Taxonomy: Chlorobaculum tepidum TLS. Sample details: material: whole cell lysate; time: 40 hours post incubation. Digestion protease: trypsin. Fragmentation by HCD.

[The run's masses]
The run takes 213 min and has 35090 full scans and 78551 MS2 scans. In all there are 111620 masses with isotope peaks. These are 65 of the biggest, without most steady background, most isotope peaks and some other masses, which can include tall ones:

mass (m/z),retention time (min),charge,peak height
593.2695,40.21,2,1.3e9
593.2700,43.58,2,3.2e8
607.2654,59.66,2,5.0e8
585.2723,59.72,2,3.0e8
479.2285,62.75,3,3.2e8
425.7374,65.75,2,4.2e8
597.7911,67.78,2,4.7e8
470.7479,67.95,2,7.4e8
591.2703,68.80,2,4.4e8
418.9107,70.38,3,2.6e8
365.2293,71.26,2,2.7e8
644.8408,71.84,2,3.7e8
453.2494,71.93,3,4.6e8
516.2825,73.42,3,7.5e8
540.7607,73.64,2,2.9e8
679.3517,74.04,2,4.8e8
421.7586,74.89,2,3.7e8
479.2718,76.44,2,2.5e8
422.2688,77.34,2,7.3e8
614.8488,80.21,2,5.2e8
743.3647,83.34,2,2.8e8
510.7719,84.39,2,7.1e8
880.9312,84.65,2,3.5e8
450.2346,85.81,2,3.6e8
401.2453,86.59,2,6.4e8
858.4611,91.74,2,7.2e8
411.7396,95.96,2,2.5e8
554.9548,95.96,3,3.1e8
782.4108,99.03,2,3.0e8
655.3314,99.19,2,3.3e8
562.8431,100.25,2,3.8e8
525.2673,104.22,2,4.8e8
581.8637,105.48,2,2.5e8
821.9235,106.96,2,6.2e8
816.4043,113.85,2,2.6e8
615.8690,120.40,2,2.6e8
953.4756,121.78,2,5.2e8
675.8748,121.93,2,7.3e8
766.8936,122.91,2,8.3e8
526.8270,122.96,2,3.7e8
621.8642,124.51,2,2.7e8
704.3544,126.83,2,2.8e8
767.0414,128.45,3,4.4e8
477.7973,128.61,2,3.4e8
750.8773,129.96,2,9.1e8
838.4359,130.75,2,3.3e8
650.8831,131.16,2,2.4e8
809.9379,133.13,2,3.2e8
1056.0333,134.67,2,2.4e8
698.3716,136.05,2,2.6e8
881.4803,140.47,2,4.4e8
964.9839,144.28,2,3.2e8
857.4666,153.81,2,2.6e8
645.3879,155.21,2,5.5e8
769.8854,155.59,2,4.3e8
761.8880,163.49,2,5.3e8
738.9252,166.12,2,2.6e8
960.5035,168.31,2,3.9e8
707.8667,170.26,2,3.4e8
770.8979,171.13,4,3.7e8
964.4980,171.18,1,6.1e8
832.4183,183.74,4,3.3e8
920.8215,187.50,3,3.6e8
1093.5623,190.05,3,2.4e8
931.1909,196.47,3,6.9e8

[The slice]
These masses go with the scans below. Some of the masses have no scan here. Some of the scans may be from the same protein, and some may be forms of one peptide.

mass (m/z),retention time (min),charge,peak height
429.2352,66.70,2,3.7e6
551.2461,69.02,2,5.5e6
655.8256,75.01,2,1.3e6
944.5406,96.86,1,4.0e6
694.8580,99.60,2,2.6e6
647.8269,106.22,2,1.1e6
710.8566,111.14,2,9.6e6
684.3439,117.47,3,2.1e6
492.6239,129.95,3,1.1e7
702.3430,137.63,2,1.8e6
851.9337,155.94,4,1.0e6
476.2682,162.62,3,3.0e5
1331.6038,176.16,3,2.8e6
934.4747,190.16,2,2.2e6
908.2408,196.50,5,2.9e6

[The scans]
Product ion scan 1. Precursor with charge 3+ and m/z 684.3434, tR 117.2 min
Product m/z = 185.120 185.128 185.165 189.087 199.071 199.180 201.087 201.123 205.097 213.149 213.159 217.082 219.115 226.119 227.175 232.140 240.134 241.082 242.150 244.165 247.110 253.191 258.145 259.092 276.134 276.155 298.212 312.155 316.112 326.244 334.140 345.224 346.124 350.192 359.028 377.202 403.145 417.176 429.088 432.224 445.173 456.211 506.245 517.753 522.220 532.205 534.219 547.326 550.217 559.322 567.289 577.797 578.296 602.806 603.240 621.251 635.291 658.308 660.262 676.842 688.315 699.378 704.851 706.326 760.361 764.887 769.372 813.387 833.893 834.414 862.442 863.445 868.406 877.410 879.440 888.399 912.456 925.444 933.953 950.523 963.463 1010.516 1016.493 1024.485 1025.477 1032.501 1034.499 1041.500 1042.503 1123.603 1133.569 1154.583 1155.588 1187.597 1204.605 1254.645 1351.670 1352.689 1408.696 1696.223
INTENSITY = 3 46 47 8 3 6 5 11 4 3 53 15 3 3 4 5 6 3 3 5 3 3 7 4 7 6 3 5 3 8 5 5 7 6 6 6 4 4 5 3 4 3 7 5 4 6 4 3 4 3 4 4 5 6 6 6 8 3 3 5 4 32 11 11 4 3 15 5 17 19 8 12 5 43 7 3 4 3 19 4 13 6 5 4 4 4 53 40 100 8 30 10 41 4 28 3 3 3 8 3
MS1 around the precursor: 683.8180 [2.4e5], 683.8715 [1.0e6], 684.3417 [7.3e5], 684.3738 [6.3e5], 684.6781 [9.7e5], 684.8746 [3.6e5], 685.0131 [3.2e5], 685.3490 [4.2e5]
Candidate: ALISEEGFAVAEKAEETEK
How sure: 0.99
From: Partitioning protein, ParB family (CT1851, Q8KBD7)
Peak labels:
276.155: y2
377.202: y3
506.245: y4
635.291: y5
706.326: y6
834.414: y7
963.463: y8
1034.499: y9
517.753: y9(2+)
1133.569: y10
567.289: y10(2+)
1204.605: y11
602.806: y11(2+)
1351.670: y12
1408.696: y13
704.851: y13(2+)
769.372: y14(2+)
833.893: y15(2+)
877.410: y16(2+)
933.953: y17(2+)
185.128: b2
298.212: b3
258.145: y2-H2O
688.315: y6-H2O
1016.493: y9-H2O
760.361: y14-H2O(2+)
868.406: y16-H2O(2+)
925.444: y17-NH3(2+)
764.887: b15-NH3(2+)
879.440: b17-H2O(2+)
242.150: internal AVA
276.134: internal GFA
316.112: internal EEG
334.140: internal EGF
346.124: internal SEE
403.145: internal SEEG

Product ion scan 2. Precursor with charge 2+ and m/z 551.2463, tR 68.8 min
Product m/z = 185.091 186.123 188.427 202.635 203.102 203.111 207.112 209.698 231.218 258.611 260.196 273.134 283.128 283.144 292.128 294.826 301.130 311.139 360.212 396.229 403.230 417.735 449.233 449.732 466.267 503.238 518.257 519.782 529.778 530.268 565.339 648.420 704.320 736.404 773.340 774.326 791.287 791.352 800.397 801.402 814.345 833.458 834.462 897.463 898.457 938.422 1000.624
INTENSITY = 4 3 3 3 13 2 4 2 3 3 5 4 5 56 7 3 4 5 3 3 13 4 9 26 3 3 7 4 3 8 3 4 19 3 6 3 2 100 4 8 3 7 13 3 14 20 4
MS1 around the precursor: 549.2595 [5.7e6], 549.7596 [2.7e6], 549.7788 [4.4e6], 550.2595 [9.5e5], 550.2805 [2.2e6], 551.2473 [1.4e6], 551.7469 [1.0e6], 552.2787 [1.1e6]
Candidate: YFSGEDLDR
How sure: 0.99
From: Partitioning protein, ParB family (CT1851, Q8KBD7)
Peak labels:
403.230: y3
518.257: y4
704.320: y6
791.352: y7
938.422: y8
311.139: b2
773.340: y7-H2O
774.326: y7-NH3
283.144: a2
292.128: internal FSG

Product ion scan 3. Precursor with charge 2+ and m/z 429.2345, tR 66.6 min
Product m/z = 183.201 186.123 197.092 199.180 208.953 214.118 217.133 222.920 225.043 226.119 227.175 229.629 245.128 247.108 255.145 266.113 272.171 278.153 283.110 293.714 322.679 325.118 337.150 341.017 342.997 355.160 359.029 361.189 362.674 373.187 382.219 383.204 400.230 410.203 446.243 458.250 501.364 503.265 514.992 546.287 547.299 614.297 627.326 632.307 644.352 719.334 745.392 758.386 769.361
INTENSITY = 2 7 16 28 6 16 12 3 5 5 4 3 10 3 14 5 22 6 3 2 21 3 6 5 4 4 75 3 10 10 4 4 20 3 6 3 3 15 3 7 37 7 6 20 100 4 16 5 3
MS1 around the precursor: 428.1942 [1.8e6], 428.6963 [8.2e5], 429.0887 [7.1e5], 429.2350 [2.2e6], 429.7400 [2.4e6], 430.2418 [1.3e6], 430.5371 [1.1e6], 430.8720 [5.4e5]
Candidate: VNPFQPR
How sure: 0.99
From: Partitioning protein, ParB family (CT1851, Q8KBD7)
Peak labels:
272.171: y2
400.230: y3
547.299: y4
644.352: y5
322.679: y5(2+)
214.118: b2
255.145: y2-NH3
382.219: y3-H2O
383.204: y3-NH3
627.326: y5-NH3
197.092: b2-NH3
186.123: a2
217.133: internal PF-CO
226.119: internal QP
245.128: internal PF
373.187: internal PFQ
Further peaks fit a co-eluting peptide: ILEGPAMK (2+, m/z 429.74): b2 227.175, y2 278.153, y4 446.243, y5 503.265, y6 632.307, y7 745.392

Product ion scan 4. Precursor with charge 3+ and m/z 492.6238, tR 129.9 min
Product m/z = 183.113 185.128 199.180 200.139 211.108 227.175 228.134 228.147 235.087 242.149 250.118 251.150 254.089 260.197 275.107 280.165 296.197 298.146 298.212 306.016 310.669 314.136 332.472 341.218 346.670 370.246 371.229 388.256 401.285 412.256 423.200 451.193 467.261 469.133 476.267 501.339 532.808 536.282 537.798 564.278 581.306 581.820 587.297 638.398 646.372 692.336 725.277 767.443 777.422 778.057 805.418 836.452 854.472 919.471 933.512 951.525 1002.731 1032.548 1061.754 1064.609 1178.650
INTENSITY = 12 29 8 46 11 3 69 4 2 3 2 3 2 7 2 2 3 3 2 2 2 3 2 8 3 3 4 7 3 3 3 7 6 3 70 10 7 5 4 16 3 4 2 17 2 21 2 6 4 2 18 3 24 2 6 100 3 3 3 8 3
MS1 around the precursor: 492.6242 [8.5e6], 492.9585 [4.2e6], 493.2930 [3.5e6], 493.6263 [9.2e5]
Candidate: ALINLPSEHLQLK
How sure: 0.99
From: Partitioning protein, ParB family (CT1851, Q8KBD7)
Peak labels:
260.197: y2
388.256: y3
501.339: y4
638.398: y5
767.443: y6
854.472: y7
951.525: y8
476.267: y8(2+)
1064.609: y9
532.808: y9(2+)
1178.650: y10
646.372: y11(2+)
185.128: b2
298.212: b3
412.256: b4
370.246: y3-H2O
371.229: y3-NH3
933.512: y8-H2O
467.261: y8-H2O(2+)
199.180: internal LI-CO
200.139: internal IN-CO
227.175: internal LI
228.134: internal IN
242.149: internal LQ
251.150: internal HL
314.136: internal PSE
341.218: internal LIN
451.193: internal PSEH
564.278: internal PSEHL
692.336: internal PSEHLQ

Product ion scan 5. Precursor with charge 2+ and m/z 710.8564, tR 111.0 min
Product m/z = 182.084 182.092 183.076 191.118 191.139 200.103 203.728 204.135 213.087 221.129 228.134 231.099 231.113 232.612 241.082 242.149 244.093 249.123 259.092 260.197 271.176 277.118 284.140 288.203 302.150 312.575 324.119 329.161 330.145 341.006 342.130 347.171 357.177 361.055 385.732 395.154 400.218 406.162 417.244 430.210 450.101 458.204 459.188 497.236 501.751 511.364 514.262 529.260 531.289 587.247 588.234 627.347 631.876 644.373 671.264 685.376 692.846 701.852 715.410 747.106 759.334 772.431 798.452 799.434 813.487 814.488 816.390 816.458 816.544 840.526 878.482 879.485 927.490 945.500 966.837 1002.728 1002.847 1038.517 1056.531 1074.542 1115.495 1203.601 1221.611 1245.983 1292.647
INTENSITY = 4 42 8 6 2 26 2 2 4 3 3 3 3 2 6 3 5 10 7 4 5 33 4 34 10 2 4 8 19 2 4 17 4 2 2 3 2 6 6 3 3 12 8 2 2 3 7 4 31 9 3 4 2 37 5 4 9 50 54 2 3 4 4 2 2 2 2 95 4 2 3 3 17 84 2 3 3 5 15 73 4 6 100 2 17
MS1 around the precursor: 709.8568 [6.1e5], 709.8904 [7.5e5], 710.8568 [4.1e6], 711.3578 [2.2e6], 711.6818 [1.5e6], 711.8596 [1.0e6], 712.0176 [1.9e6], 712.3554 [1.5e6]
Candidate: QAFEETALNELR
How sure: 0.99
From: Partitioning protein, ParB family (CT1851, Q8KBD7)
Peak labels:
288.203: y2
417.244: y3
531.289: y4
644.373: y5
715.410: y6
816.458: y7
945.500: y8
1074.542: y9
1221.611: y10
1292.647: y11
200.103: b2
347.171: b3
271.176: y2-NH3
400.218: y3-NH3
514.262: y4-NH3
627.347: y5-NH3
798.452: y7-H2O
799.434: y7-NH3
927.490: y8-H2O
1056.531: y9-H2O
529.260: y9-NH3(2+)
1203.601: y10-H2O
182.092: b2-H2O
183.076: b2-NH3
329.161: b3-H2O
330.145: b3-NH3
458.204: b4-H2O
459.188: b4-NH3
587.247: b5-H2O
588.234: b5-NH3
759.334: b7-H2O
1115.495: b10-H2O
701.852: precursor-H2O(2+)
213.087: internal ET-H2O
228.134: internal LN
231.099: internal ET
241.082: internal EE-H2O
244.093: internal NE
249.123: internal FE-CO
259.092: internal EE
277.118: internal FE
357.177: internal LNE
406.162: internal FEE

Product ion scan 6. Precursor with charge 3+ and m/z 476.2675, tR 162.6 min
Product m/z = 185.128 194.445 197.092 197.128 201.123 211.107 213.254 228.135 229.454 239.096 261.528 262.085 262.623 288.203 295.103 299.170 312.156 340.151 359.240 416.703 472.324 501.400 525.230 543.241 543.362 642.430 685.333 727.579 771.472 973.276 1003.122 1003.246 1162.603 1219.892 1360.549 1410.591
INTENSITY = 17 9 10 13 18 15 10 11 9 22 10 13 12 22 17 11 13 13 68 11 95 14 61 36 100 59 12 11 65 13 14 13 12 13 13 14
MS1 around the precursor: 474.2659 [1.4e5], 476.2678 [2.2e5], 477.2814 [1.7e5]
Candidate: EDLNAIEVALALR
How sure: 0.99
From: Partitioning protein, ParB family (CT1851, Q8KBD7)
Peak labels:
288.203: y2
359.240: y3
472.324: y4
543.362: y5
642.430: y6
771.472: y7
543.241: b5
340.151: b3-H2O
525.230: b5-H2O
185.128: internal AI
228.135: internal LN
299.170: internal LNA

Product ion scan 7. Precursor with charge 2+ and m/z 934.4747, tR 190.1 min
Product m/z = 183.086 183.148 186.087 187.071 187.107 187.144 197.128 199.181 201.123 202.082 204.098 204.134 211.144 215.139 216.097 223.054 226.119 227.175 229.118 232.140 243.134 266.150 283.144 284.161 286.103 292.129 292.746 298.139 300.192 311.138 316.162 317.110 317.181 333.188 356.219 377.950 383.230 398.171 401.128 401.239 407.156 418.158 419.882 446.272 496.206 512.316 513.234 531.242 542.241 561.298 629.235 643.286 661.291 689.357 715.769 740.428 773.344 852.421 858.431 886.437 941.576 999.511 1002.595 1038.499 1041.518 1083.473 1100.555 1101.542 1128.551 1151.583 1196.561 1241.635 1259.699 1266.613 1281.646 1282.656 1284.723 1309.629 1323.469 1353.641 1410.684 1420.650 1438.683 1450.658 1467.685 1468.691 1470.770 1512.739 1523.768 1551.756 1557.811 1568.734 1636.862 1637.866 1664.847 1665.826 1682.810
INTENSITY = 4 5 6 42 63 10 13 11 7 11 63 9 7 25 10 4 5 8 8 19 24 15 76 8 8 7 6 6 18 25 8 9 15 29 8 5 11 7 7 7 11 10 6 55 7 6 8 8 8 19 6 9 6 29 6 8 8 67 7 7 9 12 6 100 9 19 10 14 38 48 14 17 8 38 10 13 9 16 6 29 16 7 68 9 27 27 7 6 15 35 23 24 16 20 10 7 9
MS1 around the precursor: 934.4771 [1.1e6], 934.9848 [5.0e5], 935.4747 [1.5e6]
Against scan 2, the neutral mass is about 766.46 Da heavier. Shared peaks include scan 2's b2. Moved by the same mass: scan 2's y4 to 1284.723 (y11 here), y6 to 1470.770 (y13 here), y7 to 1557.811 (y14 here).
Candidate: YFSGEDLDRILELIGQ
How sure: 0.99
From: Partitioning protein, ParB family (CT1851, Q8KBD7)
Peak labels:
204.098: y2
317.181: y3
941.576: y8
1284.723: y11
1470.770: y13
1557.811: y14
311.138: b2
398.171: b3
1083.473: b9
542.241: b9(2+)
1196.561: b10
1309.629: b11
1438.683: b12
1551.756: b13
1664.847: b14
186.087: y2-H2O
187.071: y2-NH3
283.144: a2
1281.646: a11
1410.684: a12
1523.768: a13
1636.862: a14
292.129: internal FSG
356.219: internal ILE
512.316: internal RILE
1282.656: a11 M+1
1637.866: a14 M+1

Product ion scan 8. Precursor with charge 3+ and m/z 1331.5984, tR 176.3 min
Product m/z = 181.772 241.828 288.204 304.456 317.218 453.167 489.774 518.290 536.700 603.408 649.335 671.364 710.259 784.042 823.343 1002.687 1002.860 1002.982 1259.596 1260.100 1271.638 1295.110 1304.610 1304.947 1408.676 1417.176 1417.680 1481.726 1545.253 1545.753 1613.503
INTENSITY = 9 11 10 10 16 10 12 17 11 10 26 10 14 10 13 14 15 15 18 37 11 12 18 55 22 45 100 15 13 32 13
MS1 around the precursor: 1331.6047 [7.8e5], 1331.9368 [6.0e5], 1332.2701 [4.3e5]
Candidate: not identified

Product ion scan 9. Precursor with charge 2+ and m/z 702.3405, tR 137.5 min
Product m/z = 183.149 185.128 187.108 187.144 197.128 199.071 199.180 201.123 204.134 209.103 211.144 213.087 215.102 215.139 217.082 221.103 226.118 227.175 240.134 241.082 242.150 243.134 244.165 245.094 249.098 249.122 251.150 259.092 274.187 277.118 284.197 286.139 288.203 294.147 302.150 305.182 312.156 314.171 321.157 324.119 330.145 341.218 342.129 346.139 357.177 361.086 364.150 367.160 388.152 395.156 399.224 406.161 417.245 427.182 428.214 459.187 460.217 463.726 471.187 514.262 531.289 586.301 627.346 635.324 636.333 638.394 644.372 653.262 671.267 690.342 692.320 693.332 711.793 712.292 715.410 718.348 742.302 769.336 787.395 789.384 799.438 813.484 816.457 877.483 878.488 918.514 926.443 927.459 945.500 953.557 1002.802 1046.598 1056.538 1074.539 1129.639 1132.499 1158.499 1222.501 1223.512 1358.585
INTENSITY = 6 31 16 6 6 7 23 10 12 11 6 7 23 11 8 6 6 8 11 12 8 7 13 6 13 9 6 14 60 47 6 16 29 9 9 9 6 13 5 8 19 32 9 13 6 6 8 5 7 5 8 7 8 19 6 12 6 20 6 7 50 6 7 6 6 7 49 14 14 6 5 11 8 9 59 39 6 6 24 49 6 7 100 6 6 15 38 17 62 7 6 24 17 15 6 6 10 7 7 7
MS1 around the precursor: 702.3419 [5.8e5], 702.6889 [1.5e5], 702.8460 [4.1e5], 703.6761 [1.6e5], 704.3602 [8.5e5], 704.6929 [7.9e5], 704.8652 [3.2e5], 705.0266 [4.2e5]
Against scan 5, the neutral mass is about 17.03 Da lighter. Shared peaks include scan 5's y2, y3, y4, y5, y6, y7, y8 and y9. Moved by the same mass: that scan's b3 to 330.145.
Candidate: [-17.0265]-QAFEETALNELR
How sure: 0.99
From: Partitioning protein, ParB family (CT1851, Q8KBD7)
Peak labels:
288.203: y2
417.245: y3
531.289: y4
644.372: y5
715.410: y6
816.457: y7
945.500: y8
1074.539: y9
330.145: b3
459.187: b4
514.262: y4-NH3
627.346: y5-NH3
799.438: y7-NH3
1056.538: y9-H2O
671.267: b6-H2O
742.302: b7-H2O
302.150: a3
693.332: precursor-H2O(2+)
357.177: internal LNE
388.152: internal FEE-H2O
406.161: internal FEE
428.214: internal ALNE

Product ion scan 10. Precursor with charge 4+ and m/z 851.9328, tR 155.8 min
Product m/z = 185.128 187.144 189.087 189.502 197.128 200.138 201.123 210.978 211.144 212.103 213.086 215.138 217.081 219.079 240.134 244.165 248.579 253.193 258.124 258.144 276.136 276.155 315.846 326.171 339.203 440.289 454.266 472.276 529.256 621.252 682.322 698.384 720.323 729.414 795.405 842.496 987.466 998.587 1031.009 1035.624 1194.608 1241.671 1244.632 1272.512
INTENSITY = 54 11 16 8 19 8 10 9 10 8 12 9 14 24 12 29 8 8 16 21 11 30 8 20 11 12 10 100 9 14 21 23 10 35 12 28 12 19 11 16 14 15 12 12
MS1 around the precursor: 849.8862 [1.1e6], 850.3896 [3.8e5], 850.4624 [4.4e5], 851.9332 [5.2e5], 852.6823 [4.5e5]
Compared with scan 1, the neutral mass is about 1353.69 Da heavier. The peaks in common include that scan's b2 and y2. Shifted by that mass, divided by the ion's charge: scan 1's y9(2+) to 1194.608 (y22(2+) here).
Candidate: ALISEEGFAVAEKAEETEKMQDGVIGSLPVEK
How sure: 0.90
From: Partitioning protein, ParB family (CT1851, Q8KBD7)
Peak labels:
276.155: y2
472.276: y4
729.414: y7
842.496: y8
998.587: y10
1241.671: y12
1194.608: y22(2+)
185.128: b2
258.144: y2-H2O
454.266: y4-H2O
189.087: internal SE-CO
197.128: internal PV
200.138: internal KA
201.123: internal IS
211.144: internal LP
217.081: internal SE
276.136: internal GFA
326.171: internal PVE

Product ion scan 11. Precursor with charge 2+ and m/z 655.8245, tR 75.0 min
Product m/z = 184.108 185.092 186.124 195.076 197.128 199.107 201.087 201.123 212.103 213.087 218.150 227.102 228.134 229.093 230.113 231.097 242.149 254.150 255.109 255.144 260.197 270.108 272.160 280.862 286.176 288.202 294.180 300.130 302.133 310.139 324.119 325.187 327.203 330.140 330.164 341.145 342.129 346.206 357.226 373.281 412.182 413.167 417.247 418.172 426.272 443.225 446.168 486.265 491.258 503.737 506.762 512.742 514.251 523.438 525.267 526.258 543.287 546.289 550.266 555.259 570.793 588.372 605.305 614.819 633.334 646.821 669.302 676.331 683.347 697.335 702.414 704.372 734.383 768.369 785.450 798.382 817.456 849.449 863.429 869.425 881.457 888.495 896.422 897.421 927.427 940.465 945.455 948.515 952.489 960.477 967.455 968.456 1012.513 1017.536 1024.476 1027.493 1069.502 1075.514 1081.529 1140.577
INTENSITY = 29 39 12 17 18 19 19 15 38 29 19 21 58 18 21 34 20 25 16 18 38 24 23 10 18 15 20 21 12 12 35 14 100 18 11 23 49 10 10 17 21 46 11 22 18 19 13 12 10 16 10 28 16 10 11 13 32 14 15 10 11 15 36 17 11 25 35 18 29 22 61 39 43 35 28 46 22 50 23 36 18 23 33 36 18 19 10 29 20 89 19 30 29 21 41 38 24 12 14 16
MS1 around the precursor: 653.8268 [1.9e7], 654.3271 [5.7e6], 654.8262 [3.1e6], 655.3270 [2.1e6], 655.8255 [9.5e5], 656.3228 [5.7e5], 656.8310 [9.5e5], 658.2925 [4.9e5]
Candidate: QTEALVNNM[+15.9949]FK
How sure: 0.99
From: Partitioning protein, ParB family (CT1851, Q8KBD7)
Peak labels:
294.180: y2
555.259: y4
669.302: y5
768.369: y6
881.457: y7
952.489: y8
1081.529: y9
230.113: b2
491.258: y4-CH4SO
605.305: y5-CH4SO
704.372: y6-CH4SO
817.456: y7-CH4SO
888.495: y8-CH4SO
1017.536: y9-CH4SO
212.103: b2-H2O
213.087: b2-NH3
341.145: b3-H2O
342.129: b3-NH3
412.182: b4-H2O
413.167: b4-NH3
525.267: b5-H2O
646.821: precursor-H2O(2+)
Further peaks fit a co-eluting peptide: AGGNYM[+15.9949]NSQLIK (2+, m/z 656.32): y2 260.197, b4 300.130, y3 373.281, y5 588.372, y6 702.414, y7 849.449, y8 1012.513

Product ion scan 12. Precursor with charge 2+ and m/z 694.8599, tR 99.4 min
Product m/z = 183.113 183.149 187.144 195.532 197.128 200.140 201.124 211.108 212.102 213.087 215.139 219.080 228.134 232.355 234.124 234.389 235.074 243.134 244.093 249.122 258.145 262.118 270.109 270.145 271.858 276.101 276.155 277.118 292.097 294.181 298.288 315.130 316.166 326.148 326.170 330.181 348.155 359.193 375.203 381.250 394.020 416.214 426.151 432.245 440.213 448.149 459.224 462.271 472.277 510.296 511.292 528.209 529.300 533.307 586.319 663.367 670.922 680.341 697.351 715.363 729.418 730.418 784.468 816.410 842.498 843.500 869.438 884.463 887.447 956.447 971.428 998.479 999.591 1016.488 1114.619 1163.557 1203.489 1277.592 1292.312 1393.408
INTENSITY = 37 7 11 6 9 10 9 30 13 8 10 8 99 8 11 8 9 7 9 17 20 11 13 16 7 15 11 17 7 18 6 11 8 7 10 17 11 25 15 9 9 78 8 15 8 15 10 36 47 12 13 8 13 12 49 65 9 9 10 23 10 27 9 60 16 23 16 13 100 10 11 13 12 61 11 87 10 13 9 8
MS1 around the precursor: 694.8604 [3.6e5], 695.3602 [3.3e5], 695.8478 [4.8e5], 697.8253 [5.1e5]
Against scan 10, this peptide measures about 2016.00 Da lighter. Shared peaks include that scan's y2, y4, y7 and y8.
Candidate: M[+15.9949]QDGVIGSLPVEK
How sure: 0.90
From: Partitioning protein, ParB family (CT1851, Q8KBD7)
Peak labels:
276.155: y2
472.277: y4
729.418: y7
842.498: y8
276.101: b2
448.149: b4
258.145: y2-H2O
212.102: b2-CH4SO
Further peaks fit a co-eluting peptide: LNFEATEGLGPDK (2+, m/z 695.85): b2 228.134, y3 359.193, b3 375.203, y4 416.214, y5 529.300, y6 586.319, y7 715.363, y8 816.410, y9 887.447, y10 1016.488, y11 1163.557

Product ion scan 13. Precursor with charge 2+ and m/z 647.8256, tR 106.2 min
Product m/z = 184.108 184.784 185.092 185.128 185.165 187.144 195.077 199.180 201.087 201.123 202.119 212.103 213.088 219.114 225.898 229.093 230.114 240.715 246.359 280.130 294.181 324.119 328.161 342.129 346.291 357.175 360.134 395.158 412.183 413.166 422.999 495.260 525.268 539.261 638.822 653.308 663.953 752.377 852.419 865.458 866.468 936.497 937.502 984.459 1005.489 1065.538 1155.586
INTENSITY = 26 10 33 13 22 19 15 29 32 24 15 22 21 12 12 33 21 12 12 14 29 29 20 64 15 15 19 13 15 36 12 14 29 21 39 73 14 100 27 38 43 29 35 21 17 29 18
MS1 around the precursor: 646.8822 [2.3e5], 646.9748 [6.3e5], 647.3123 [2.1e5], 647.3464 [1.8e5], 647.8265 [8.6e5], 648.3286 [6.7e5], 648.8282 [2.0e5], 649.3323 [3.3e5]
Against scan 11, this peptide measures about 16.00 Da lighter. Recurring here: scan 11's b2 and y2. Shifted by that mass: that scan's y4 to 539.261, y5 to 653.308, y6 to 752.377, y7 to 865.458, y8 to 936.497.
Candidate: QTEALVNNMFK
How sure: 0.99
From: Partitioning protein, ParB family (CT1851, Q8KBD7)
Peak labels:
294.181: y2
539.261: y4
653.308: y5
752.377: y6
865.458: y7
936.497: y8
1065.538: y9
230.114: b2
212.103: b2-H2O
213.088: b2-NH3
342.129: b3-NH3
412.183: b4-H2O
413.166: b4-NH3
525.268: b5-H2O
852.419: b8-H2O
202.119: a2
638.822: precursor-H2O(2+)
185.128: internal AL
201.087: internal EA
229.093: internal NN
328.161: internal VNN
360.134: internal NNM

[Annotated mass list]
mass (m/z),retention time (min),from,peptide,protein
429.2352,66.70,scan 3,VNPFQPR,"Partitioning protein, ParB family (Q8KBD7)"
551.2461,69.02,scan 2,YFSGEDLDR,"Partitioning protein, ParB family (Q8KBD7)"
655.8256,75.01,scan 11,QTEALVNNM[+15.9949]FK,"Partitioning protein, ParB family (Q8KBD7)"
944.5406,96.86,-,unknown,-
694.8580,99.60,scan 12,M[+15.9949]QDGVIGSLPVEK,"Partitioning protein, ParB family (Q8KBD7)"
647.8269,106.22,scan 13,QTEALVNNMFK,"Partitioning protein, ParB family (Q8KBD7)"
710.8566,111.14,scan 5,QAFEETALNELR,"Partitioning protein, ParB family (Q8KBD7)"
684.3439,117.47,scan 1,ALISEEGFAVAEKAEETEK,"Partitioning protein, ParB family (Q8KBD7)"
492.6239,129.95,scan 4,ALINLPSEHLQLK,"Partitioning protein, ParB family (Q8KBD7)"
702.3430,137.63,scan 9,[-17.0265]-QAFEETALNELR,"Partitioning protein, ParB family (Q8KBD7)"
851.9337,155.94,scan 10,ALISEEGFAVAEKAEETEKMQDGVIGSLPVEK,"Partitioning protein, ParB family (Q8KBD7)"
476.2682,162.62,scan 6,EDLNAIEVALALR,"Partitioning protein, ParB family (Q8KBD7)"
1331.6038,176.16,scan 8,unknown,-
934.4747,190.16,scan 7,YFSGEDLDRILELIGQ,"Partitioning protein, ParB family (Q8KBD7)"
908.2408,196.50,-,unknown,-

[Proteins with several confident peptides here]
- Scans 1, 2, 3, 4, 5, 6, 7, 9, 10, 11, 12 and 13: 10 peptides of Partitioning protein, ParB family (CT1851, Q8KBD7). These scans cover residues 12-43, 46-64, 130-142, 195-207, 221-231 and 279-294 of its 294 residues.